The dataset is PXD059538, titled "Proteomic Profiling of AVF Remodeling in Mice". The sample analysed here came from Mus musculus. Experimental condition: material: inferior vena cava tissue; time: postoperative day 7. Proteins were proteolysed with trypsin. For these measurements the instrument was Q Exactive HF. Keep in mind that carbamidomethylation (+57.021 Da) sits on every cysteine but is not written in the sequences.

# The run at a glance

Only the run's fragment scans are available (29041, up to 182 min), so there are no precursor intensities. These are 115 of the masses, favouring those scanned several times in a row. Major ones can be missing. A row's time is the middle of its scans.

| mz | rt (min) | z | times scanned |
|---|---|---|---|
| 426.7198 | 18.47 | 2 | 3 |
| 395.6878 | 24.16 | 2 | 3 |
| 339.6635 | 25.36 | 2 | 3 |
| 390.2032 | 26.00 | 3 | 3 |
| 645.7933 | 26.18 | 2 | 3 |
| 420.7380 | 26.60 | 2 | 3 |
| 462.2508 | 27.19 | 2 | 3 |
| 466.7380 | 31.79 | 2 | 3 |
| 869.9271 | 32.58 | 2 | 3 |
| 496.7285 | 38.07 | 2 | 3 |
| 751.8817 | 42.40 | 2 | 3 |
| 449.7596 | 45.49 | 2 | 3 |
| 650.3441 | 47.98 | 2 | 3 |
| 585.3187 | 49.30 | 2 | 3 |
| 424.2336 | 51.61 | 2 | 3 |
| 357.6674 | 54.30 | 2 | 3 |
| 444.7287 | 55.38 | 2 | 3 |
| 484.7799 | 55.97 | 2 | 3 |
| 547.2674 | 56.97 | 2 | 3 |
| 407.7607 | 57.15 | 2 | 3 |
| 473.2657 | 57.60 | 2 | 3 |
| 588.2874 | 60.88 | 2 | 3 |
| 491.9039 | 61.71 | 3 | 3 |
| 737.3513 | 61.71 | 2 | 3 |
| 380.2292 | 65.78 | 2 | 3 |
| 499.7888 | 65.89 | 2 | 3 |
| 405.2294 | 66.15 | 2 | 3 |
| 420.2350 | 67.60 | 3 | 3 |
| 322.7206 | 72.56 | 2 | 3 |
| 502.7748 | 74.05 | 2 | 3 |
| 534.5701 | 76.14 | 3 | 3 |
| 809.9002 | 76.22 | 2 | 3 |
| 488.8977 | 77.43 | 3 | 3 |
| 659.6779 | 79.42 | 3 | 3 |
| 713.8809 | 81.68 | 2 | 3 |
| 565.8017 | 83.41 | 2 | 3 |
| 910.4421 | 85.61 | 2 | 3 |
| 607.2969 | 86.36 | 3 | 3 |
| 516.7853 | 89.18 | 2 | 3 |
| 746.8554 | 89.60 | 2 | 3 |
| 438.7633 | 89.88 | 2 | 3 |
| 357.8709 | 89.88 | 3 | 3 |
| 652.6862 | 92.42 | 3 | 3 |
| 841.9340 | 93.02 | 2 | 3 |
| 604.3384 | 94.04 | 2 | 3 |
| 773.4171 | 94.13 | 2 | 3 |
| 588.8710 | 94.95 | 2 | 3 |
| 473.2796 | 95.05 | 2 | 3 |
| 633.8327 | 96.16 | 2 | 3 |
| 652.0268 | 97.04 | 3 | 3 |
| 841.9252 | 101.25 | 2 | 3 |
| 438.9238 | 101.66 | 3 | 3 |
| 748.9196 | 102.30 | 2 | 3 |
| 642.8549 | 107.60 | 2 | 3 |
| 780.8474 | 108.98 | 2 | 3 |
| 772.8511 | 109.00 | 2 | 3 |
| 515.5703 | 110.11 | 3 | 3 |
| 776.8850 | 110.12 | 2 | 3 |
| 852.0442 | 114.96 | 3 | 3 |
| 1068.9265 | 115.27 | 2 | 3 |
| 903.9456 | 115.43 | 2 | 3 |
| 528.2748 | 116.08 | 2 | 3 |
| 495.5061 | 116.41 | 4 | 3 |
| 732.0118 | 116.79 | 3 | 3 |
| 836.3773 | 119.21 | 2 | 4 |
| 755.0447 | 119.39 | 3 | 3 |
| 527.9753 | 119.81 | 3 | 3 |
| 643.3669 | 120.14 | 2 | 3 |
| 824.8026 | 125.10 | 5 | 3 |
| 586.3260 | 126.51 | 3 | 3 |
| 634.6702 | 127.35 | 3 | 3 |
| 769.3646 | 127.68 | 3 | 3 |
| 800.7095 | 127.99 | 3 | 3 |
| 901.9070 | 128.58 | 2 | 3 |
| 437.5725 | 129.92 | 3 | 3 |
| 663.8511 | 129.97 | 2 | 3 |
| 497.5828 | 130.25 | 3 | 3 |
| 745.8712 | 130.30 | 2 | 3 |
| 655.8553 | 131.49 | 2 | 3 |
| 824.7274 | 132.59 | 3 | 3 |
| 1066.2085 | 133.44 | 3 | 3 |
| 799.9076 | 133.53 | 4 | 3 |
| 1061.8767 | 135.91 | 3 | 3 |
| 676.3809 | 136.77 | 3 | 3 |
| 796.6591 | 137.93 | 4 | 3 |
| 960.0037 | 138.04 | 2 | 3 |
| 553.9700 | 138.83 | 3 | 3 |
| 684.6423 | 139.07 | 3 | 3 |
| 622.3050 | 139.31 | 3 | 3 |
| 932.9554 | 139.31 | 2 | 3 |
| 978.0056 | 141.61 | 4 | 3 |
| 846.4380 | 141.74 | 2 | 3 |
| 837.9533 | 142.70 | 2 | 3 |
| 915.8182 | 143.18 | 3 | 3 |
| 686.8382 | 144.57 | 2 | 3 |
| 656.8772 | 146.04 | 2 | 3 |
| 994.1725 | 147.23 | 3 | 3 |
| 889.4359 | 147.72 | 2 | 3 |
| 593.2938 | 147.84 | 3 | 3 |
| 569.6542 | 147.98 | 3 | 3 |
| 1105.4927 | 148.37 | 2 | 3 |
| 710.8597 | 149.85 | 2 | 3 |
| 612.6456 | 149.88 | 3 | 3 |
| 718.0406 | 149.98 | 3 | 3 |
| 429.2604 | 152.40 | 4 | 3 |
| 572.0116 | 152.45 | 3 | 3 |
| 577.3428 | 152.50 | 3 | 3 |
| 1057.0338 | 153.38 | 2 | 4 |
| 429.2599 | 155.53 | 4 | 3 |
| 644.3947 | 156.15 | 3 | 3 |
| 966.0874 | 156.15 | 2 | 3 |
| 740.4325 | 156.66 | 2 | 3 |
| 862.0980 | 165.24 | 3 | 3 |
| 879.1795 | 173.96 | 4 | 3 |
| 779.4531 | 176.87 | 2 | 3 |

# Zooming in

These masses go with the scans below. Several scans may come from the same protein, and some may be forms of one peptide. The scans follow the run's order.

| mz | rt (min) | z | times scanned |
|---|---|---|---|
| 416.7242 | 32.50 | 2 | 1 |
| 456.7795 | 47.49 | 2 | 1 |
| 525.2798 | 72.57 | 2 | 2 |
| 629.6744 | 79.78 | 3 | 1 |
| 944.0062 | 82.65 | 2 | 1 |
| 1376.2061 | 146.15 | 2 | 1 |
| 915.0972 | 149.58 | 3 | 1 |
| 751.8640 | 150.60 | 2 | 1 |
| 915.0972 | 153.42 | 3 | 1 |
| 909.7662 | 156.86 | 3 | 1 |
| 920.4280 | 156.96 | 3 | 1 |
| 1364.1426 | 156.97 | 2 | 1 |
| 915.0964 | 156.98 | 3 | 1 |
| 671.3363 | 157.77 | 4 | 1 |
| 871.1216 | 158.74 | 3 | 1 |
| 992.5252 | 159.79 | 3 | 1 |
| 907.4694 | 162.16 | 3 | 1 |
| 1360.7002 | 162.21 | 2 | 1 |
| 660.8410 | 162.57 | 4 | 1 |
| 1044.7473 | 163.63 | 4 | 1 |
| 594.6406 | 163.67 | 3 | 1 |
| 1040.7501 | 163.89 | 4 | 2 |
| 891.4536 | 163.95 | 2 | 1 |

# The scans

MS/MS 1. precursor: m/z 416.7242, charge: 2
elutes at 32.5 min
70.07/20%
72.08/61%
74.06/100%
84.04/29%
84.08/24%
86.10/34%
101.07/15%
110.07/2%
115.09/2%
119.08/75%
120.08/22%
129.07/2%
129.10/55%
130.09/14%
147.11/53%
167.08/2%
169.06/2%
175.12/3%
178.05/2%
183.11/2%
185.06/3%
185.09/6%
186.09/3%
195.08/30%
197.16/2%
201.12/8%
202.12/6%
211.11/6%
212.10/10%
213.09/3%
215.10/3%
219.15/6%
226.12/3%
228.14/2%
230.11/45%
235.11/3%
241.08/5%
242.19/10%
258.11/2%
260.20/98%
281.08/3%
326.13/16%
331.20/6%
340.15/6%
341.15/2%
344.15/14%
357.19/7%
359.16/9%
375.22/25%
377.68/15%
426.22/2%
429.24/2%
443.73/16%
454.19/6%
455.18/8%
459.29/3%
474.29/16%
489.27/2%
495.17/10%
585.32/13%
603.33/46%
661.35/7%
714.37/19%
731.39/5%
Fragment assignments: imm(V) 72.08 | a1+ 74.06 | imm(E-H2O) 84.04 | imm(K-NH3) 84.08 | imm(L/I) 86.10 | imm(Q) 101.07 | y1-H2O+ 129.10 | y1-NH3+ 130.09 | y1+ 147.11 | a2+ 202.12 | b2-H2O+ 212.10 | b2-NH3+ 213.09 | int. VD 215.10 | b2+ 230.11 | y2-H2O+ 242.19 | int. QE 258.11 | y2+ 260.20 | int. EVD-H2O 326.13 | b3-H2O+ 341.15 | int. EVD 344.15 | y6-H2O++ 357.19 | b3+ 359.16 | y3+ 375.22 | y4+ 474.29 | y5-H2O+ 585.32 | y5+ 603.33 | y6-NH3+ 714.37 | y6+ 731.39
Suggested sequence: TQEVDLK [99%]

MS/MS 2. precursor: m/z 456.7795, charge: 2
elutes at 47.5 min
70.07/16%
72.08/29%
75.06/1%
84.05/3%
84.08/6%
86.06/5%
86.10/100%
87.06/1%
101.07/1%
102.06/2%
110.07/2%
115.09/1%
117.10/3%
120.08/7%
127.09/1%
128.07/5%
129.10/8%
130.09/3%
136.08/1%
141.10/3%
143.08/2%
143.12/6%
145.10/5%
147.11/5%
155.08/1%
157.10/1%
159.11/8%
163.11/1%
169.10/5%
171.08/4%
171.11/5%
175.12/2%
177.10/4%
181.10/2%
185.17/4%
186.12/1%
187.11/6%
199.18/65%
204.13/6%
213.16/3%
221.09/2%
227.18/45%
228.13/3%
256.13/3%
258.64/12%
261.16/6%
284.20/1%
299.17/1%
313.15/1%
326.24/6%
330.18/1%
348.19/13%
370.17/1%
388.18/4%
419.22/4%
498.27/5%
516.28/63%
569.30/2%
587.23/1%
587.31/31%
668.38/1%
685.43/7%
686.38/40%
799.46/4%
Fragment assignments: imm(P) 70.07 | imm(V) 72.08 | imm(K-NH3) 84.08 | imm(L/I) 86.10 | y1-H2O+ 129.10 | y1-NH3+ 130.09 | int. AP-CO 141.10 | int. VA-CO 143.12 | y1+ 147.11 | int. AP 169.10 | int. VA 171.11 | int. LV-CO 185.17 | y2-H2O+ 186.12 | y2-NH3+ 187.11 | a2+ 199.18 | y2+ 204.13 | int. LV 213.16 | b2+ 227.18 | int. PAS 256.13 | y6++ 258.64 | y3+ 261.16 | int. LVA 284.20 | int. PASG 313.15 | b3+ 326.24 | y4-H2O+ 330.18 | y4+ 348.19 | y5+ 419.22 | y6-H2O+ 498.27 | y6+ 516.28 | y7-H2O+ 569.30 | y7+ 587.31 | y8-H2O+ 668.38 | y8+ 686.38 | y9+ 799.46
Suggested sequence: LLVAPASGGK [99%]

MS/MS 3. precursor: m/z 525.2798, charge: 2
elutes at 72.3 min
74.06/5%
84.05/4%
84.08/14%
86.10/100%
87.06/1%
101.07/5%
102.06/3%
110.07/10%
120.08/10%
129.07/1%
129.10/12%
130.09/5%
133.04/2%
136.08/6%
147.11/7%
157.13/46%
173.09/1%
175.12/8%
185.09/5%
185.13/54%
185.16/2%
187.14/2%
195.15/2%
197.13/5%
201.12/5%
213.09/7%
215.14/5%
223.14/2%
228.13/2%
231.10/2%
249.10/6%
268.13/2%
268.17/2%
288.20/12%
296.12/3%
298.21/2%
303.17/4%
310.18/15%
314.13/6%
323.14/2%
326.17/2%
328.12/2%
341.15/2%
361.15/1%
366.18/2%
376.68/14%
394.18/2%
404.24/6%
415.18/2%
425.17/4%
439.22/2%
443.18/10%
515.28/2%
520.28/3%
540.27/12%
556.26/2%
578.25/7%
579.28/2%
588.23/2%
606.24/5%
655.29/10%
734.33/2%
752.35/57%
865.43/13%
Fragment assignments: imm(T) 74.06 | imm(E-H2O) 84.05 | imm(K-NH3) 84.08 | imm(L/I) 86.10 | imm(E) 102.06 | y1-H2O+ 129.10 | y1-NH3+ 130.09 | imm(Y) 136.08 | y1+ 147.11 | a2+ 157.13 | int. PD-CO 185.09 | b2+ 185.13 | int. PD 213.09 | int. TE 231.10 | int. PDT-H2O 296.12 | b3+ 298.21 | y2+ 310.18 | int. PDT 314.13 | int. LPD 326.17 | y6++ 376.68 | y3+ 439.22 | int. PDTE 443.18 | y4+ 540.27 | int. PDTEY 606.24 | y5+ 655.29 | y6+ 752.35 | y7+ 865.43
Suggested sequence: ALLPDTEYK [99%]

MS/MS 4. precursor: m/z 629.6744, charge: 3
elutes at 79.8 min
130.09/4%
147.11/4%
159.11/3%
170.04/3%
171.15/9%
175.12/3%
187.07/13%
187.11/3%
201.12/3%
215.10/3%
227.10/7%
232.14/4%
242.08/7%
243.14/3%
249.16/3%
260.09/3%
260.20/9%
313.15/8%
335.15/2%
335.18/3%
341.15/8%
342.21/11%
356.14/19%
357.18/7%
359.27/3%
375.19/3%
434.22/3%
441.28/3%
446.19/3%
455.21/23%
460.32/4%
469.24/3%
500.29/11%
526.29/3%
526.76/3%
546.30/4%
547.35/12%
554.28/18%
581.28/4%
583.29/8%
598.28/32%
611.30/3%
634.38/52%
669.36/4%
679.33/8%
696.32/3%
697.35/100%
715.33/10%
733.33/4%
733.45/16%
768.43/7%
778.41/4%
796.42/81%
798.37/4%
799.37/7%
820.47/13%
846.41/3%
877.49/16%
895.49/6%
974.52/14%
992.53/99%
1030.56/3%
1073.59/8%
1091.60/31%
Fragment assignments: y1-NH3+ 130.09 | y1+ 147.11 | int. SV-CO 159.11 | int. SV 187.11 | int. TV 201.12 | int. VD 215.10 | int. PE 227.10 | int. DGS-H2O 242.08 | b3+ 243.14 | int. DGS 260.09 | y2+ 260.20 | int. PEE 356.14 | y3+ 359.27 | int. VSST 375.19 | int. PEEV 455.21 | y4+ 460.32 | b5+ 469.24 | y11++ 546.30 | y5+ 547.35 | int. PEEVV 554.28 | b6+ 598.28 | y6+ 634.38 | a7+ 669.36 | b7+ 697.35 | y7+ 733.45 | a8+ 768.43 | b8-H2O+ 778.41 | b8+ 796.42 | y8+ 820.47 | b9+ 895.49 | y10-H2O+ 974.52 | y10+ 992.53 | y11-H2O+ 1073.59 | y11+ 1091.60
Suggested sequence: GGKPEEVVVDGSVSSTVLK [99%]

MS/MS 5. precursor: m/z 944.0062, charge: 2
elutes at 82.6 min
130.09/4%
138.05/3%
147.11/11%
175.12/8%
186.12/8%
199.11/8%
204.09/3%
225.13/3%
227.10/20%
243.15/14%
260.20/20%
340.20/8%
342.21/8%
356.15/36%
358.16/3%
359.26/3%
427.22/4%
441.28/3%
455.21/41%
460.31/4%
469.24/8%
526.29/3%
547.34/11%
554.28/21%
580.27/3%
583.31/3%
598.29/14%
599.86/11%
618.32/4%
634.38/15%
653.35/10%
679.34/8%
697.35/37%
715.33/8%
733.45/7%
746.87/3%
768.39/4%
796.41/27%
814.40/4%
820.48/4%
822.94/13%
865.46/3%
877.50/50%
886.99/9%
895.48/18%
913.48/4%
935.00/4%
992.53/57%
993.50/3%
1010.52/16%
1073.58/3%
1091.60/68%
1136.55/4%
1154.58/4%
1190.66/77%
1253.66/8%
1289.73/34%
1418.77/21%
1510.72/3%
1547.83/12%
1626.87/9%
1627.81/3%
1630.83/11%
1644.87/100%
The same neutral mass as scan 4, at another charge, but 3 min later. Shared peaks include scan 4's y3+, y4+, y5+, y6+, y7+, y8+, y10+ and y11+.
Fragment assignments: y1-NH3+ 130.09 | y1+ 147.11 | int. GK 186.12 | int. PE-CO 199.11 | b3-H2O+ 225.13 | int. PE 227.10 | b3+ 243.15 | y2+ 260.20 | b4+ 340.20 | int. PEE 356.15 | int. EEV 358.16 | y3+ 359.26 | int. PEEV 455.21 | y4+ 460.31 | b5+ 469.24 | y5+ 547.34 | int. PEEVV 554.28 | b6-H2O+ 580.27 | b6+ 598.29 | b13-H2O++ 618.32 | y6+ 634.38 | int. PEEVVV 653.35 | b7-H2O+ 679.34 | b7+ 697.35 | y7+ 733.45 | b8+ 796.41 | y8+ 820.48 | y16++ 822.94 | y9+ 877.50 | y17++ 886.99 | b9+ 895.48 | precursor-H2O++ 935.00 | y10+ 992.53 | b10-NH3+ 993.50 | b10+ 1010.52 | y11-H2O+ 1073.58 | y11+ 1091.60 | b12-H2O+ 1136.55 | b12+ 1154.58 | y12+ 1190.66 | y13+ 1289.73 | y14+ 1418.77 | b16-H2O+ 1510.72 | y15+ 1547.83 | y16-H2O+ 1626.87 | b17+ 1627.81 | y16+ 1644.87
Suggested sequence: GGKPEEVVVDGSVSSTVLK [99%]

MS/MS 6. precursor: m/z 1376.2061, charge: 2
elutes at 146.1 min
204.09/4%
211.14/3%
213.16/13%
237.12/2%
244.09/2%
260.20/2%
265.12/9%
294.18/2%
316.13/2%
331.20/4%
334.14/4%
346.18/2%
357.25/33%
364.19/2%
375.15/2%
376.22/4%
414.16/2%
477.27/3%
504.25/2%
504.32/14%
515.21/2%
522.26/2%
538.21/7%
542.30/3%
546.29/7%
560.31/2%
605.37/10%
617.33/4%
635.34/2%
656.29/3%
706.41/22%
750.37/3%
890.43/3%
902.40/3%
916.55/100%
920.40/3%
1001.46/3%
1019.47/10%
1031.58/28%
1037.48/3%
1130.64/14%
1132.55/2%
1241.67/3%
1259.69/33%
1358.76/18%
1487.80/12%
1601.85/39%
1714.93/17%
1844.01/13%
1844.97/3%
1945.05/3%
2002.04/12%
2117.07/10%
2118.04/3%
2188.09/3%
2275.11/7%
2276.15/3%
Fragment assignments: int. PI 211.14 | b2+ 213.16 | int. YT-CO 237.12 | int. NE 244.09 | y2+ 260.20 | int. YT 265.12 | int. TFP 346.18 | y3+ 357.25 | int. VYT 364.19 | int. TSAD 375.15 | b3+ 376.22 | b4+ 477.27 | y4+ 504.32 | b5-H2O+ 546.29 | int. PITTF 560.31 | y5+ 605.37 | b6-H2O+ 617.33 | b6+ 635.34 | y6+ 706.41 | b7+ 750.37 | b9-H2O+ 890.43 | y8+ 916.55 | b10-H2O+ 1019.47 | y9+ 1031.58 | b10+ 1037.48 | y10+ 1130.64 | b11-H2O+ 1132.55 | y11-H2O+ 1241.67 | y11+ 1259.69 | y12+ 1358.76 | y13+ 1487.80 | y14+ 1601.85 | y15+ 1714.93 | y18+ 2002.04 | y19+ 2117.07 | y20+ 2188.09 | y21+ 2275.11
Suggested sequence: IVYTSADGTEINEVEVDPITTFPLK [99%]

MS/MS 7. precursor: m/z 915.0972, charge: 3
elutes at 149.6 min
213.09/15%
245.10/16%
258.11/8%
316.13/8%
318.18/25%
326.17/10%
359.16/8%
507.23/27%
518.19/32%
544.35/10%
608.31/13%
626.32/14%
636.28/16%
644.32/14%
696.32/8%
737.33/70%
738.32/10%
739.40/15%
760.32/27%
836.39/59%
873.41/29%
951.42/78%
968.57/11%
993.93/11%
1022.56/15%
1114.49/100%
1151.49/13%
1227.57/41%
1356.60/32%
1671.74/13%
Fragment assignments: int. PM[Oxidation] 245.10 | b3+ 258.11 | int. PM[Oxidation]A 316.13 | b4+ 359.16 | y4+ 507.23 | int. PM[Oxidation]ASD 518.19 | b7-H2O+ 626.32 | y5+ 636.28 | b7+ 644.32 | y6+ 737.33 | b8-H2O+ 739.40 | y7+ 836.39 | y8+ 951.42 | y17++ 993.93 | y9+ 1114.49 | y10+ 1227.57 | y11+ 1356.60 | y14+ 1671.74
Suggested sequence: GAETTLALPM[Oxidation]ASDLELYDVTENSMR [99%]

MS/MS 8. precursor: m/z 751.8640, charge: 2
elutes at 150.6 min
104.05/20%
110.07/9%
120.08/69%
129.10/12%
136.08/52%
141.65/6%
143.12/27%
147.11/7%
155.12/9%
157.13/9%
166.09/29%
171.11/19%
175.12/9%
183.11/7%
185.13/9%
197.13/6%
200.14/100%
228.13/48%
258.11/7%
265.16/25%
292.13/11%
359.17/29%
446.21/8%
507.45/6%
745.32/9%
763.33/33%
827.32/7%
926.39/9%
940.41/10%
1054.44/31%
Fragment assignments: imm(M) 104.05 | imm(F) 120.08 | imm(Y) 136.08 | int. AV-CO 143.12 | int. IA-CO 157.13 | y1+ 166.09 | int. AV 171.11 | int. IA 185.13 | a2+ 200.14 | b2+ 228.13 | y2+ 265.16 | int. YQ 292.13 | b3+ 359.17 | b4+ 446.21 | b7-H2O+ 745.32 | b7+ 763.33 | b8+ 926.39 | b9+ 1054.44
Suggested sequence: NLMSSTEYQIAVF [99%]

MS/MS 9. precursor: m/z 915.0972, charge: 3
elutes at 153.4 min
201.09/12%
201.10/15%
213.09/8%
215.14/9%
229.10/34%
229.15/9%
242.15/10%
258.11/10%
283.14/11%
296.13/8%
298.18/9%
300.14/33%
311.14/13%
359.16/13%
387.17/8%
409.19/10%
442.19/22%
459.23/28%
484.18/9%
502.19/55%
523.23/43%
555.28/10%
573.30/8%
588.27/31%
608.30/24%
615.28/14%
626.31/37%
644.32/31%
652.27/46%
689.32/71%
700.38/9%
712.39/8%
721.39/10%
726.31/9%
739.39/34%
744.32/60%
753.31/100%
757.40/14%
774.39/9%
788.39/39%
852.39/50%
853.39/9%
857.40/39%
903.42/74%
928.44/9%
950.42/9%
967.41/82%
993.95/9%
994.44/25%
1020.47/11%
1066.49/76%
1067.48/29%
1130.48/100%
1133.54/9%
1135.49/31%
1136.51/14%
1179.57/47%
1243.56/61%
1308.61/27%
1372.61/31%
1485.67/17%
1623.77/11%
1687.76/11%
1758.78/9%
Same precursor as scan 7, but 4 min later. A modification may sit on another residue here, which would move the fragments between the two sites. The peaks in common include scan 7's b3+, b4+, b7+ and y17++.
Fragment assignments: int. AE 201.09 | int. PM-CO 201.10 | int. TL 215.14 | int. PM 229.10 | b3+ 258.11 | int. PMA 300.14 | b4+ 359.16 | int. PMAS 387.17 | y3+ 409.19 | b5-H2O+ 442.19 | y4-CH4SO+ 459.23 | int. PMASD 502.19 | y4+ 523.23 | b6-H2O+ 555.28 | b6+ 573.30 | y5-CH4SO+ 588.27 | int. PMASDL 615.28 | b7-H2O+ 626.31 | b7+ 644.32 | y5+ 652.27 | b8-H2O+ 739.39 | y6+ 753.31 | b8+ 757.40 | y7-CH4SO+ 788.39 | y7+ 852.39 | y8-CH4SO+ 903.42 | y8+ 967.41 | y17++ 993.95 | y9+ 1130.48 | y20-H2O++ 1133.54 | y10+ 1243.56 | y11-CH4SO+ 1308.61 | y11+ 1372.61 | y12+ 1485.67 | y14+ 1687.76 | y15+ 1758.78
Suggested sequence: GAETTLALPMASDLELYDVTENSM[Oxidation]R [99%]

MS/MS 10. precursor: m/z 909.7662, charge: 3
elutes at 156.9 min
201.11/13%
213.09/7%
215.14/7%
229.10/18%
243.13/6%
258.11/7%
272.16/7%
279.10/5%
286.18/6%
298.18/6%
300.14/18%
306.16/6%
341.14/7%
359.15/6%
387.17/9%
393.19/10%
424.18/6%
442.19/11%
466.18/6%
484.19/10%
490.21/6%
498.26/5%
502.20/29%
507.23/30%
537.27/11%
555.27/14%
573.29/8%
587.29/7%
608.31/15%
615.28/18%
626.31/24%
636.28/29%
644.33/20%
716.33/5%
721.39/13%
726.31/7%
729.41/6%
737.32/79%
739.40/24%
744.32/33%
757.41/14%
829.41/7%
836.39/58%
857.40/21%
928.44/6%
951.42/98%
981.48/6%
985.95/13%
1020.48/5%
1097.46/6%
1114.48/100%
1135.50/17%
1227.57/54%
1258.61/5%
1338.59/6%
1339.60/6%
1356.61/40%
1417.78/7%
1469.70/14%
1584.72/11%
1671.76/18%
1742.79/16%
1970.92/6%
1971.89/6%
Compared with scan 7, this peptide measures about 15.99 Da lighter. Shared peaks include scan 7's y5+, y6+, y7+, y8+, y9+, y10+, y11+ and y14+. Moved by the same mass, divided by the ion's charge: scan 7's y17++ to 985.95.
Fragment assignments: int. PM-CO 201.11 | int. TL 215.14 | int. PM 229.10 | int. LE 243.13 | b3+ 258.11 | int. YD 279.10 | int. TLA 286.18 | int. PMA 300.14 | y2+ 306.16 | b4-H2O+ 341.14 | b4+ 359.15 | int. PMAS 387.17 | y3+ 393.19 | y4-NH3+ 490.21 | int. PMASD 502.20 | y4+ 507.23 | b6-H2O+ 555.27 | b6+ 573.29 | int. PMASDL 615.28 | b7-H2O+ 626.31 | y5+ 636.28 | b7+ 644.33 | a8+ 729.41 | y6+ 737.32 | b8-H2O+ 739.40 | b8+ 757.41 | y7+ 836.39 | y8+ 951.42 | y17++ 985.95 | y9-NH3+ 1097.46 | y9+ 1114.48 | y10+ 1227.57 | y11-H2O+ 1338.59 | y11-H2O+ isotope 1339.60 | y11+ 1356.61 | y12+ 1469.70 | y13+ 1584.72 | y14+ 1671.76 | y15+ 1742.79
Suggested sequence: GAETTLALPMASDLELYDVTENSMR [99%]

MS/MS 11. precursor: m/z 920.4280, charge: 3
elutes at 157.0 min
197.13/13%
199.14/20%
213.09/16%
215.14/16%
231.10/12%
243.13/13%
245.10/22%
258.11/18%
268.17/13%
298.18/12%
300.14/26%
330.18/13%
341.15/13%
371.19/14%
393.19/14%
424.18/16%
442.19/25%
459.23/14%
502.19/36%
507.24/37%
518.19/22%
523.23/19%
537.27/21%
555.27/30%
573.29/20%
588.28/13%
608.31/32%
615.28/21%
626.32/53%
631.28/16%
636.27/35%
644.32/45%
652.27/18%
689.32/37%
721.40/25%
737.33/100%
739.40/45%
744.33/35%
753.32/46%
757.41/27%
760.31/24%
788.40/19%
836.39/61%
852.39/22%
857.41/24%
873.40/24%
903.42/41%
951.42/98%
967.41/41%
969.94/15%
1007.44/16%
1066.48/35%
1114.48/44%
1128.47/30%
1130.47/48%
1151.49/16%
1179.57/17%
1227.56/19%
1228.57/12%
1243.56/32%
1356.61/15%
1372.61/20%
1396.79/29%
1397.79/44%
Relative to scan 7, the neutral mass is about 15.99 Da heavier. The peaks in common include that scan's b3+ and b7+. Moved by the same mass: that scan's y4+ to 523.23, y5+ to 652.27, y6+ to 753.32, y7+ to 852.39, y8+ to 967.41.
Fragment assignments: b3+ 258.11 | b4-H2O+ 341.15 | y4-CH4SO+ 459.23 | int. PM[Oxidation]ASD 518.19 | y4+ 523.23 | b6-H2O+ 555.27 | b6+ 573.29 | b7-H2O+ 626.32 | int. PM[Oxidation]ASDL 631.28 | b7+ 644.32 | y5+ 652.27 | y6-CH4SO+ 689.32 | b8-H2O+ 739.40 | y6+ 753.32 | b8+ 757.41 | y7+ 852.39 | y8-CH4SO+ 903.42 | y8+ 967.41 | y9-CH4SO+ 1066.48 | y9+ 1130.47 | y10-CH4SO+ 1179.57 | y10+ 1243.56 | y11+ 1372.61
Suggested sequence: GAETTLALPM[Oxidation]ASDLELYDVTENSM[Oxidation]R [95%]

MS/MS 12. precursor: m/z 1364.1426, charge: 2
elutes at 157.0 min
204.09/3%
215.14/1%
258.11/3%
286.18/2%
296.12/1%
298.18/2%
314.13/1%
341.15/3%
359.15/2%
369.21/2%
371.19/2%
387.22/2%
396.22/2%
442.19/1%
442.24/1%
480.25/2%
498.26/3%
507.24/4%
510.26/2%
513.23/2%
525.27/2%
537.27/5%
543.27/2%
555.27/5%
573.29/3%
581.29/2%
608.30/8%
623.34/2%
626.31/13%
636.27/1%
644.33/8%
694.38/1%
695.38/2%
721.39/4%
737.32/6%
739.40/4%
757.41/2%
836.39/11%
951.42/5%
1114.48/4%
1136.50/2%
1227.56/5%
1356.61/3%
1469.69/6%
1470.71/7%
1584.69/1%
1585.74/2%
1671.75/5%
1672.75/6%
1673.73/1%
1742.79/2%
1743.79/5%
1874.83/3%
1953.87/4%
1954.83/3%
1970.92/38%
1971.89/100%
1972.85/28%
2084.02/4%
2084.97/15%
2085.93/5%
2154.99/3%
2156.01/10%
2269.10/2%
Same neutral mass as scan 10, at another charge and at about the same time. Recurring here: scan 10's y7+, y8+, y9+, y10+, y11+, y12+, y14+ and y15+.
Fragment assignments: b3+ 258.11 | int. TLA 286.18 | b4-H2O+ 341.15 | b4+ 359.15 | int. TTLA 387.22 | b5-H2O+ 442.19 | y4+ 507.24 | b6-H2O+ 555.27 | b6+ 573.29 | b7-H2O+ 626.31 | y5+ 636.27 | b7+ 644.33 | y6+ 737.32 | b8-H2O+ 739.40 | b8+ 757.41 | y7+ 836.39 | y8+ 951.42 | y9+ 1114.48 | y10+ 1227.56 | y11+ 1356.61 | y12+ 1469.69 | y12+ isotope 1470.71 | y14+ 1671.75 | y14+ isotope 1672.75 | y15+ 1742.79 | y17-NH3+ 1953.87 | y19+ 2154.99
Suggested sequence: GAETTLALPMASDLELYDVTENSMR [99%]

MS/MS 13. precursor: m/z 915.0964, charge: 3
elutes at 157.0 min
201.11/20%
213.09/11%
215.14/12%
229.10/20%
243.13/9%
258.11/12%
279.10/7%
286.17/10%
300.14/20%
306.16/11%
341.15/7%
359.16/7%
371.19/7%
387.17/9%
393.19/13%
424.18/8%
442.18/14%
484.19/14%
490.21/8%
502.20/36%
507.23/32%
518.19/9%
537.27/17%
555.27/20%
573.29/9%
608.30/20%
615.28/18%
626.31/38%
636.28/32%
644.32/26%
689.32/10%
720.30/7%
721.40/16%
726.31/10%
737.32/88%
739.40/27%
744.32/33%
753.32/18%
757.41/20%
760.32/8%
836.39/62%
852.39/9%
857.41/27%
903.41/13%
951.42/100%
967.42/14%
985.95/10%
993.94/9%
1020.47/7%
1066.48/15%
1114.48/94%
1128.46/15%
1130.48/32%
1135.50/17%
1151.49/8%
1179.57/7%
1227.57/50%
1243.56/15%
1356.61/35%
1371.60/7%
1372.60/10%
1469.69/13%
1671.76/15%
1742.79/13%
Same precursor as scan 7, but 7 min later. Recurring here: that scan's y6+, y7+, y8+, y9+, y10+, y11+, y14+ and y17++.
Fragment assignments: int. TL 215.14 | int. LE 243.13 | b3+ 258.11 | int. YD 279.10 | int. TLA 286.17 | y2+ 306.16 | b4-H2O+ 341.15 | b4+ 359.16 | y3+ 393.19 | y4-NH3+ 490.21 | y4+ 507.23 | int. PM[Oxidation]ASD 518.19 | b6-H2O+ 555.27 | b6+ 573.29 | b7-H2O+ 626.31 | y5+ 636.28 | b7+ 644.32 | y6-NH3+ 720.30 | y6+ 737.32 | b8-H2O+ 739.40 | b8+ 757.41 | y7+ 836.39 | y8+ 951.42 | y17++ 993.94 | y9+ 1114.48 | y10+ 1227.57 | y11+ 1356.61 | y12+ 1469.69 | y14+ 1671.76 | y15+ 1742.79
Suggested sequence: GAETTLALPM[Oxidation]ASDLELYDVTENSMR [99%]

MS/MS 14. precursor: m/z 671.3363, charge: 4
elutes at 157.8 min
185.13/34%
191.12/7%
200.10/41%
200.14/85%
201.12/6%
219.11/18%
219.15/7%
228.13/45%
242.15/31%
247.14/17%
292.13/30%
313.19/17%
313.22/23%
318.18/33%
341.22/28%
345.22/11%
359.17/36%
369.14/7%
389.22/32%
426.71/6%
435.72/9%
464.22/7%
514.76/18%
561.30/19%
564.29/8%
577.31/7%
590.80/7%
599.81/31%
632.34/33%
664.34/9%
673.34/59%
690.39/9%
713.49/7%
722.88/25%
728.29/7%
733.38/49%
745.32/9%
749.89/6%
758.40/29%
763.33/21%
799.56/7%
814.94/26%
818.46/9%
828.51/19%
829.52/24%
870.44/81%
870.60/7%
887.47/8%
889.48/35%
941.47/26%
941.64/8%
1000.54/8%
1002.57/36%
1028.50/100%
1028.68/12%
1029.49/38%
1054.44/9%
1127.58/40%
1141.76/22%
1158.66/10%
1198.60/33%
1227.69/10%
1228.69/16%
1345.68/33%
Against scan 8, this peptide measures about 1179.60 Da heavier. The peaks in common include that scan's b2+, b3+, b7+ and b9+. Shifted by that mass: scan 8's y1+ to 1345.68 (y13+ here).
Fragment assignments: int. IA 185.13 | int. FA-CO 191.12 | a2+ 200.14 | int. FA 219.11 | int. VF-CO 219.15 | b2+ 228.13 | int. QI 242.15 | int. VF 247.14 | int. YQ 292.13 | int. AVF 318.18 | y3+ 345.22 | b3+ 359.17 | int. AVFA 389.22 | y8-H2O++ 426.71 | y8++ 435.72 | y10++ 514.76 | y5+ 561.30 | y11++ 564.29 | y12-H2O++ 590.80 | y12++ 599.81 | y6+ 632.34 | y13-H2O++ 664.34 | y13++ 673.34 | y14++ 722.88 | y7+ 733.38 | b7-H2O+ 745.32 | y15-NH3++ 749.89 | y15++ 758.40 | b7+ 763.33 | y16++ 814.94 | y8+ 870.44 | y9+ 941.47 | y10+ 1028.50 | b9+ 1054.44 | y11+ 1127.58 | y12+ 1198.60 | y13+ 1345.68
Suggested sequence: NLMSSTEYQIAVFAVSAHTASEGLR [99%]
Likely interfering peptide: AQLSAAVLTLLIK (2+, m/z 670.93): b2+ 200.10 | b3+ 313.19 | y7+ 799.56 | y8+ 870.60 | y9+ 941.64 | y11+ 1141.76

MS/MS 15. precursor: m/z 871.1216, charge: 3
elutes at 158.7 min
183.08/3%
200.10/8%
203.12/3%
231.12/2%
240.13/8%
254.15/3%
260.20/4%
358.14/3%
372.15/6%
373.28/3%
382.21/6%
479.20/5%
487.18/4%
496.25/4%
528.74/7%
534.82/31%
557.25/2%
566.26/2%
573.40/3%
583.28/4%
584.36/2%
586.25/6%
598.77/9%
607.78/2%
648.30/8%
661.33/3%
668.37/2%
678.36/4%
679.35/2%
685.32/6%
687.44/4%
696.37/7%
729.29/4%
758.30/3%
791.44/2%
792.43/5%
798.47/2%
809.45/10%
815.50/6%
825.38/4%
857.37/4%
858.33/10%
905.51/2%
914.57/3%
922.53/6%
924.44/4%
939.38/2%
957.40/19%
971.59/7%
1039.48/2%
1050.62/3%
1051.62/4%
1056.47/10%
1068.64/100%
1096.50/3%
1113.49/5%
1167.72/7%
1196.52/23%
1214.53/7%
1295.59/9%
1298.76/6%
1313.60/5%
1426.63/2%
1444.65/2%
Fragment assignments: b2-NH3+ 183.08 | b2+ 200.10 | int. VM-CO 203.12 | int. VM 231.12 | int. VPG 254.15 | y2+ 260.20 | int. PME 358.14 | b4+ 372.15 | y3+ 373.28 | int. PGVQ 382.21 | int. PMEE 487.18 | int. PGVQN 496.25 | y10++ 534.82 | y5+ 573.40 | int. PGVQNS 583.28 | y11++ 584.36 | int. PMEEV 586.25 | int. PMEEVV 685.32 | y6+ 687.44 | b7+ 729.29 | y7-NH3+ 798.47 | y7+ 815.50 | b8+ 858.33 | y8+ 914.57 | b9-H2O+ 939.38 | b9+ 957.40 | y9+ 971.59 | y10-H2O+ 1050.62 | y10-NH3+ 1051.62 | b10+ 1056.47 | y10+ 1068.64 | b11+ 1113.49 | y11+ 1167.72 | b12-H2O+ 1196.52 | b12+ 1214.53 | b13-H2O+ 1295.59 | y12+ 1298.76 | b13+ 1313.60 | b14-H2O+ 1426.63 | b14+ 1444.65
Suggested sequence: AQGDPMEEVVGTVMVPGVQNSLLLK [99%]

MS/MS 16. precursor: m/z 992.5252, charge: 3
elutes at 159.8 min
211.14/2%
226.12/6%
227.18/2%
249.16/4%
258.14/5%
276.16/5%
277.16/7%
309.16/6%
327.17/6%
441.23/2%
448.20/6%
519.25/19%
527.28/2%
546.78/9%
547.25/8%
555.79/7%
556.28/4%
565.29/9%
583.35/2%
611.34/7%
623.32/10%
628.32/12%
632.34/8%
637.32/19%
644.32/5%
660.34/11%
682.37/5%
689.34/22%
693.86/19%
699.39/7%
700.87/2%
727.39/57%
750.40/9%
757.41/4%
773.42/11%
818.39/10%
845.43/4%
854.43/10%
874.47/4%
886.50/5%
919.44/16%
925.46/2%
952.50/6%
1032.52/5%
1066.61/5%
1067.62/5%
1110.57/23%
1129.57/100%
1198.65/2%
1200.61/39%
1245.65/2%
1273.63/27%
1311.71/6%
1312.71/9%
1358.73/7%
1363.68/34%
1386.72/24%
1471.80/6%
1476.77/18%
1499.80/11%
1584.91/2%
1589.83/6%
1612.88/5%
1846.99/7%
Fragment assignments: int. PL 211.14 | int. PGA 226.12 | int. LI 227.18 | int. YL-CO 249.16 | y2-H2O+ 258.14 | y2+ 276.16 | int. YL 277.16 | int. PGAT 327.17 | b8++ 441.23 | y4+ 448.20 | y5+ 519.25 | b10++ 527.28 | b11-H2O++ 546.78 | int. PGATGY 547.25 | b11++ 555.79 | y11-H2O++ 556.28 | y11++ 565.29 | int. PLTEGL 611.34 | b5+ 628.32 | b12++ 637.32 | y7+ 689.34 | b13++ 693.86 | a6+ 699.39 | b6+ 727.39 | b14++ 750.40 | y8+ 818.39 | y25+++ 845.43 | y9+ 919.44 | b9+ 952.50 | y10+ 1032.52 | b11+ 1110.57 | y11+ 1129.57 | y12+ 1200.61 | b12+ 1273.63 | a13+ 1358.73 | y13+ 1363.68 | b13+ 1386.72 | a14+ 1471.80 | y14+ 1476.77 | b14+ 1499.80 | y15+ 1589.83 | b15+ 1612.88 | b17+ 1846.99
Suggested sequence: VRWDAVPGATGYLILYAPLTEGLAGDEK [99%]

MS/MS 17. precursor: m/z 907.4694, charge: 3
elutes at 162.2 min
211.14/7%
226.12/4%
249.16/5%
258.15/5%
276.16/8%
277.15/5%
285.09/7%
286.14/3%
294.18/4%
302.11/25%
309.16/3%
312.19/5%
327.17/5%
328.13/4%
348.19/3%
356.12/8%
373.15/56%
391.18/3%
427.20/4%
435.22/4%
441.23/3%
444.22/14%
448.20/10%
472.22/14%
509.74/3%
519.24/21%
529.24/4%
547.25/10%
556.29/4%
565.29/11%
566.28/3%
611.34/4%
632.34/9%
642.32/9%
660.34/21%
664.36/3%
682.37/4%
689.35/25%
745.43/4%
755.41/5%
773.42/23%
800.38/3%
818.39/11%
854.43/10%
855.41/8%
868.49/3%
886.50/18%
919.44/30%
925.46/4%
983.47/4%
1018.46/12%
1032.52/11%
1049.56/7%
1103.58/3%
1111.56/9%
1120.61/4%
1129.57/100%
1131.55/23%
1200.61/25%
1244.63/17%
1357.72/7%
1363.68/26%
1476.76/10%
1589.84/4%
Compared with scan 16, this peptide measures about 255.17 Da lighter. Recurring here: that scan's y9+, y10+, y11+, y11++, y12+, y13+, y14+ and y15+. Moved by the same mass: that scan's b5+ to 373.15 (b3+ here), b6+ to 472.22 (b4+ here), b11+ to 855.41 (b9+ here), b12+ to 1018.46 (b10+ here), b13+ to 1131.55 (b11+ here).
Fragment assignments: int. PL 211.14 | int. PGA 226.12 | int. YL-CO 249.16 | y2-H2O+ 258.15 | y2+ 276.16 | int. YL 277.15 | int. DAV 286.14 | int. PLT-H2O 294.18 | b2+ 302.11 | int. PLT 312.19 | int. PGAT 327.17 | int. LYA 348.19 | b3+ 373.15 | y3+ 391.18 | int. TGYL 435.22 | int. PLTE 441.23 | a4+ 444.22 | y4+ 448.20 | b4+ 472.22 | y5+ 519.24 | int. PGATGY 547.25 | y11-H2O++ 556.29 | y11++ 565.29 | int. PLTEGL 611.34 | y7+ 689.35 | y8-H2O+ 800.38 | y8+ 818.39 | b9+ 855.41 | y9+ 919.44 | b10+ 1018.46 | y10+ 1032.52 | y11-H2O+ 1111.56 | y11+ 1129.57 | b11+ 1131.55 | y12+ 1200.61 | b12+ 1244.63 | b13+ 1357.72 | y13+ 1363.68 | y14+ 1476.76 | y15+ 1589.84
Suggested sequence: WDAVPGATGYLILYAPLTEGLAGDEK [99%]

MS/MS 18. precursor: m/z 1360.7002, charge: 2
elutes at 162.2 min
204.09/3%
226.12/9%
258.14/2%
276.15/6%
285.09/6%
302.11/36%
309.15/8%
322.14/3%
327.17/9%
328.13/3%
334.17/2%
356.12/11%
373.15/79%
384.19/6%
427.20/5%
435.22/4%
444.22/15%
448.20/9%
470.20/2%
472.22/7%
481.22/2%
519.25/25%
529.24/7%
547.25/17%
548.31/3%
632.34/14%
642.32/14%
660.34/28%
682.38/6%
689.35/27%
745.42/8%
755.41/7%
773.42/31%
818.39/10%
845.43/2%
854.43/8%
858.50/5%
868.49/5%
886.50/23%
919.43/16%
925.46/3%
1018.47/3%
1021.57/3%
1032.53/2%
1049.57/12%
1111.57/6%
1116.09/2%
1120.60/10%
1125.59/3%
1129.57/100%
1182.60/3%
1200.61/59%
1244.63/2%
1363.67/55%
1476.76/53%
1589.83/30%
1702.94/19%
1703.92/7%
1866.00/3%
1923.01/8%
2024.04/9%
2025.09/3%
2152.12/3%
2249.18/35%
The same neutral mass as scan 17, in a different charge state and at about the same time. Shared peaks include that scan's y8+, y9+, y10+, y11+, y12+, y13+, y14+ and y15+.
Fragment assignments: int. PGA 226.12 | y2-H2O+ 258.14 | y2+ 276.15 | b2+ 302.11 | int. TGY 322.14 | int. PGAT 327.17 | int. GYL 334.17 | b3+ 373.15 | int. PGATG 384.19 | int. TGYL 435.22 | a4+ 444.22 | y4+ 448.20 | b4+ 472.22 | y5+ 519.25 | int. PGATGY 547.25 | y7+ 689.35 | y8+ 818.39 | y9+ 919.43 | b10+ 1018.47 | y10+ 1032.53 | y11-H2O+ 1111.57 | y22-H2O++ 1116.09 | y11+ 1129.57 | y12-H2O+ 1182.60 | y12+ 1200.61 | b12+ 1244.63 | y13+ 1363.67 | y14+ 1476.76 | y15+ 1589.83 | y16+ 1702.94 | y17+ 1866.00 | y18+ 1923.01 | y19+ 2024.04 | y21+ 2152.12 | y22+ 2249.18
Suggested sequence: WDAVPGATGYLILYAPLTEGLAGDEK [99%]

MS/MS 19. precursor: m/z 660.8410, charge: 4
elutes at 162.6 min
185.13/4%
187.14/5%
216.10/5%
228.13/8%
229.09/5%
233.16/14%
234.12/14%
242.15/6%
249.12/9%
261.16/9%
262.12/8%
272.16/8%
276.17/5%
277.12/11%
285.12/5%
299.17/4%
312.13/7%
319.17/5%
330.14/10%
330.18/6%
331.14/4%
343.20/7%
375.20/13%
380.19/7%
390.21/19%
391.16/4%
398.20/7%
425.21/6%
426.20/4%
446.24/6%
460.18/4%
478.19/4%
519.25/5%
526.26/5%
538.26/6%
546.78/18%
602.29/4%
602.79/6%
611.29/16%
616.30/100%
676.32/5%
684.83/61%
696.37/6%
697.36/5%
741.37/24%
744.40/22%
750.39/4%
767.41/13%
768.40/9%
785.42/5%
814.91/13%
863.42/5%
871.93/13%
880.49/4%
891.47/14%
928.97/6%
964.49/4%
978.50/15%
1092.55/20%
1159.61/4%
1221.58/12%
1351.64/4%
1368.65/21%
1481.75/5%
Fragment assignments: int. LA 185.13 | int. NT 216.10 | int. LN 228.13 | b3+ 229.09 | int. FI-CO 233.16 | int. NF-CO 234.12 | int. GLA 242.15 | int. FE-CO 249.12 | int. FI 261.16 | int. NF 262.12 | int. LTG 272.16 | int. FK 276.17 | int. FE 277.12 | int. ALN 299.17 | b4-H2O+ 312.13 | y3+ 319.17 | b4+ 330.14 | int. TGLA 343.20 | int. LNF 375.20 | y4+ 390.21 | int. FEN 391.16 | b5-H2O+ 425.21 | b5-NH3+ 426.20 | y8++ 446.24 | int. FENS 478.19 | y5+ 519.25 | b6-H2O+ 526.26 | y10-NH3++ 538.26 | y10++ 546.78 | y11-H2O++ 602.29 | y11-H2O++ isotope 602.79 | y11++ 611.29 | y6+ 616.30 | y12-NH3++ 676.32 | y12++ 684.83 | b8-H2O+ 696.37 | y13++ 741.37 | y7+ 744.40 | b9-H2O+ 767.41 | b9+ 785.42 | y14++ 814.91 | y15-NH3++ 863.42 | y15++ 871.93 | b10-H2O+ 880.49 | y8+ 891.47 | y9+ 978.50 | y10+ 1092.55 | b12+ 1159.61 | y11+ 1221.58 | y12-NH3+ 1351.64 | y12+ 1368.65 | y13+ 1481.75
Suggested sequence: GGNTLTGLALNFIFENSFKPEAGSR [99%]

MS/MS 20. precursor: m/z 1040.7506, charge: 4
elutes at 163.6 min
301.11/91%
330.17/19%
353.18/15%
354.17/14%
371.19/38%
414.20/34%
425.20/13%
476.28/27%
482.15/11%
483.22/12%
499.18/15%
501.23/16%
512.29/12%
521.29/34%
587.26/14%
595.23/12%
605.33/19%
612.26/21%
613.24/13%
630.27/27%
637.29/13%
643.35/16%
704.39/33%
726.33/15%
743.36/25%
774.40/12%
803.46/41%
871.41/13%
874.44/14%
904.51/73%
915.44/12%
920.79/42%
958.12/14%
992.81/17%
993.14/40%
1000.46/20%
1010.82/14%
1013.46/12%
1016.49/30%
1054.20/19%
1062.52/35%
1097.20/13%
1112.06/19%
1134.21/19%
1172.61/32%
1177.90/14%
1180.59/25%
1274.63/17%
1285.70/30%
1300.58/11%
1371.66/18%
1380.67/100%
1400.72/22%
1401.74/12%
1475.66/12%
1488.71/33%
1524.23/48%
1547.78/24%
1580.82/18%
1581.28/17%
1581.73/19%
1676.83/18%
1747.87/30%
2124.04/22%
Fragment assignments: b3+ 301.11 | int. LSE 330.17 | int. ELQ-H2O 353.18 | int. ELQ 371.19 | b4+ 414.20 | y4+ 476.28 | b5-H2O+ 483.22 | b5+ 501.23 | y9++ 521.29 | y5+ 605.33 | b6-H2O+ 612.26 | b6+ 630.27 | int. PDSTHV 637.29 | y11++ 643.35 | y6+ 704.39 | b7-NH3+ 726.33 | b7+ 743.36 | y13++ 774.40 | y7+ 803.46 | b8+ 871.41 | y15++ 874.44 | y8+ 904.51 | y24+++ 920.79 | y26+++ 992.81 | y26+++ isotope 993.14 | b9+ 1000.46 | y27+++ 1016.49 | y18++ 1062.52 | y29+++ 1097.20 | y19++ 1112.06 | y10+ 1172.61 | y20++ 1180.59 | y22++ 1274.63 | y11+ 1285.70 | y24-H2O++ 1371.66 | y24++ 1380.67 | y12+ 1400.72 | y26++ 1488.71 | y27++ 1524.23 | y13+ 1547.78 | y14+ 1676.83 | y15+ 1747.87 | y18+ 2124.04
Suggested sequence: NADLSELQEIASEPDSTHVYNVAEFDLMHTVVESLTR [99%]

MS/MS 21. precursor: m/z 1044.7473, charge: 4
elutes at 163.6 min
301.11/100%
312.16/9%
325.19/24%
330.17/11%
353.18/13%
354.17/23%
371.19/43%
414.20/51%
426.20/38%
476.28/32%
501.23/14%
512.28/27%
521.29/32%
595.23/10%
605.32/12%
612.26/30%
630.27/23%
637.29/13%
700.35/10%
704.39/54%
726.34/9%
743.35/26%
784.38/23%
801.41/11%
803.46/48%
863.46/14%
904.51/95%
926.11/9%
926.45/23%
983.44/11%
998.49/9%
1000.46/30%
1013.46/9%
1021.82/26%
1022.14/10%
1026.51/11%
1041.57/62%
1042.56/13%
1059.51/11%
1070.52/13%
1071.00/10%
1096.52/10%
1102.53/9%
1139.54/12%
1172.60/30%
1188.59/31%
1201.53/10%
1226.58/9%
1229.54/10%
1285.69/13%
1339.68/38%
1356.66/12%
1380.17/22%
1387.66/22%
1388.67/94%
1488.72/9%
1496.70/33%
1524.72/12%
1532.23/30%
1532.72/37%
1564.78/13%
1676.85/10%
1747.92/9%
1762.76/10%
Relative to scan 20, this peptide measures about 15.99 Da heavier. The peaks in common include that scan's b7+, b9+, y4+, y5+, y6+, y7+, y8+ and y9++. Moved by the same mass, divided by the ion's charge: scan 20's y10+ to 1188.59, y18++ to 1070.52, y24++ to 1388.67, y24+++ to 926.11, y26++ to 1496.70.
Fragment assignments: b3+ 301.11 | int. LSE-H2O 312.16 | int. LSE 330.17 | int. ELQ-H2O 353.18 | int. ELQ 371.19 | b4+ 414.20 | y4+ 476.28 | b5+ 501.23 | y9-H2O++ 512.28 | y9++ 521.29 | y5+ 605.32 | b6-H2O+ 612.26 | b6+ 630.27 | int. PDSTHV 637.29 | y12-NH3++ 700.35 | y6+ 704.39 | b7-NH3+ 726.34 | b7+ 743.35 | y7+ 803.46 | y8+ 904.51 | y24+++ 926.11 | y24+++ isotope 926.45 | b9-NH3+ 983.44 | b9+ 1000.46 | y27+++ 1021.82 | y9+ 1041.57 | y28+++ 1059.51 | y18++ 1070.52 | b10-NH3+ 1096.52 | y29+++ 1102.53 | y10+ 1188.59 | y24-NH3++ 1380.17 | y24++ 1388.67 | y26++ 1496.70 | y27++ 1532.23
Suggested sequence: NADLSELQEIASEPDSTHVYNVAEFDLM[Oxidation]HTVVESLTR [75%]; else NADLSELQEIASEPDSTH[Oxidation]VYNVAEFDLMHTVVESLTR [20%]
The peaks do not settle the modification site.

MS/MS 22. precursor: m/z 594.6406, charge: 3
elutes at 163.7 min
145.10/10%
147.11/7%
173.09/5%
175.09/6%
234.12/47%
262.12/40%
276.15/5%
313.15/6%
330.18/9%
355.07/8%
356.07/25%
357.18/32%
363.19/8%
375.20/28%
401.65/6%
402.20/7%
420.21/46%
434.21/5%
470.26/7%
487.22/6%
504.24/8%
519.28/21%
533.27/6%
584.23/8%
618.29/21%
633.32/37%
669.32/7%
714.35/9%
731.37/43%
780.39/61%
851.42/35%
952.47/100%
Fragment assignments: y1+ 147.11 | y3-H2O++ 173.09 | a2+ 234.12 | b2+ 262.12 | y2+ 276.15 | int. LEN 357.18 | y3+ 363.19 | b3+ 375.20 | y4-H2O+ 402.20 | y4+ 420.21 | int. LENL 470.26 | b4-NH3+ 487.22 | b4+ 504.24 | y5+ 519.28 | b5+ 618.29 | y6+ 633.32 | b6-NH3+ 714.35 | b6+ 731.37 | y7+ 780.39 | y8+ 851.42 | y9+ 952.47
Suggested sequence: NFLENLVTAFNVGSEK [99%]

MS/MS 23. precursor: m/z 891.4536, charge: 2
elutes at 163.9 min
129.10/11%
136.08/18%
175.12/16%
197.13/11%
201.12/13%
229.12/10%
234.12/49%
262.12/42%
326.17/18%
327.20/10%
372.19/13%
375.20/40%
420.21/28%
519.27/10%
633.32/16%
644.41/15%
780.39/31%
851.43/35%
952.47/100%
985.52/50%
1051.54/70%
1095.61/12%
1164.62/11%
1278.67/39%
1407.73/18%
The same neutral mass as scan 22, at another charge and at about the same time. The peaks in common include that scan's b2+, b3+, y4+, y5+, y6+, y7+, y8+ and y9+.
Fragment assignments: y1-H2O+ 129.10 | int. VT 201.12 | a2+ 234.12 | b2+ 262.12 | int. NLV 327.20 | b3+ 375.20 | y4+ 420.21 | y5+ 519.27 | y6+ 633.32 | y7+ 780.39 | y8+ 851.43 | y9+ 952.47 | y10+ 1051.54 | y11+ 1164.62 | y12+ 1278.67
Suggested sequence: NFLENLVTAFNVGSEK [99%]

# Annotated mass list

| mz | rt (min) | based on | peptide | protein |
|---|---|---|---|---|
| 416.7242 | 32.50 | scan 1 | TQEVDLK | Col14a1 |
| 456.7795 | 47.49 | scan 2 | LLVAPASGGK | Col14a1 |
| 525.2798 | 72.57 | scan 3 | ALLPDTEYK | Col14a1 |
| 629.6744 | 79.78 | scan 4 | GGKPEEVVVDGSVSSTVLK | Col14a1 |
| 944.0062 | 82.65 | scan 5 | GGKPEEVVVDGSVSSTVLK | Col14a1 |
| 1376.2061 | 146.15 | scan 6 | IVYTSADGTEINEVEVDPITTFPLK | Col14a1 |
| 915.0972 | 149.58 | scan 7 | GAETTLALPM[Oxidation]ASDLELYDVTENSMR | Col14a1 |
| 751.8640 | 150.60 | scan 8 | NLMSSTEYQIAVF | Col14a1 |
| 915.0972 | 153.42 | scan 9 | GAETTLALPMASDLELYDVTENSM[Oxidation]R | Col14a1 |
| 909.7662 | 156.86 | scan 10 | GAETTLALPMASDLELYDVTENSMR | Col14a1 |
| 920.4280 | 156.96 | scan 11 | GAETTLALPM[Oxidation]ASDLELYDVTENSM[Oxidation]R | Col14a1 |
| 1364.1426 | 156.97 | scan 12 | GAETTLALPMASDLELYDVTENSMR | Col14a1 |
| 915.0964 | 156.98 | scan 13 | GAETTLALPM[Oxidation]ASDLELYDVTENSMR | Col14a1 |
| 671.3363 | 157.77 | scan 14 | NLMSSTEYQIAVFAVSAHTASEGLR | Col14a1 |
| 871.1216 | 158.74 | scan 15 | AQGDPMEEVVGTVMVPGVQNSLLLK | Col14a1 |
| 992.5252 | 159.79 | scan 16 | VRWDAVPGATGYLILYAPLTEGLAGDEK | Col14a1 |
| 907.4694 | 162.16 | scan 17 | WDAVPGATGYLILYAPLTEGLAGDEK | Col14a1 |
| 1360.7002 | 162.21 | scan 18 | WDAVPGATGYLILYAPLTEGLAGDEK | Col14a1 |
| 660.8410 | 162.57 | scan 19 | GGNTLTGLALNFIFENSFKPEAGSR | Col14a1 |
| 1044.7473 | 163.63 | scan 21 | NADLSELQEIASEPDSTHVYNVAEFDLM[Oxidation]HTVVESLTR (site uncertain) | Col14a1 |
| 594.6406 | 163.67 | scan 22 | NFLENLVTAFNVGSEK | Col14a1 |
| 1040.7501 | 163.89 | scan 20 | NADLSELQEIASEPDSTHVYNVAEFDLMHTVVESLTR | Col14a1 |
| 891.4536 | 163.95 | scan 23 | NFLENLVTAFNVGSEK | Col14a1 |

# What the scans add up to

- Scans 1, 2, 3, 4, 5, 6, 7, 8, 9, 10, 11, 12, 13, 14, 15, 16, 17, 18, 19, 20, 21, 22 and 23: 14 peptides of Collagen alpha-1(XIV) chain (Col14a1, Q80X19). These scans cover residues 62-71, 180-195, 233-257, 297-333, 393-489, 568-592, 667-673 and 773-806 of its 1797 residues.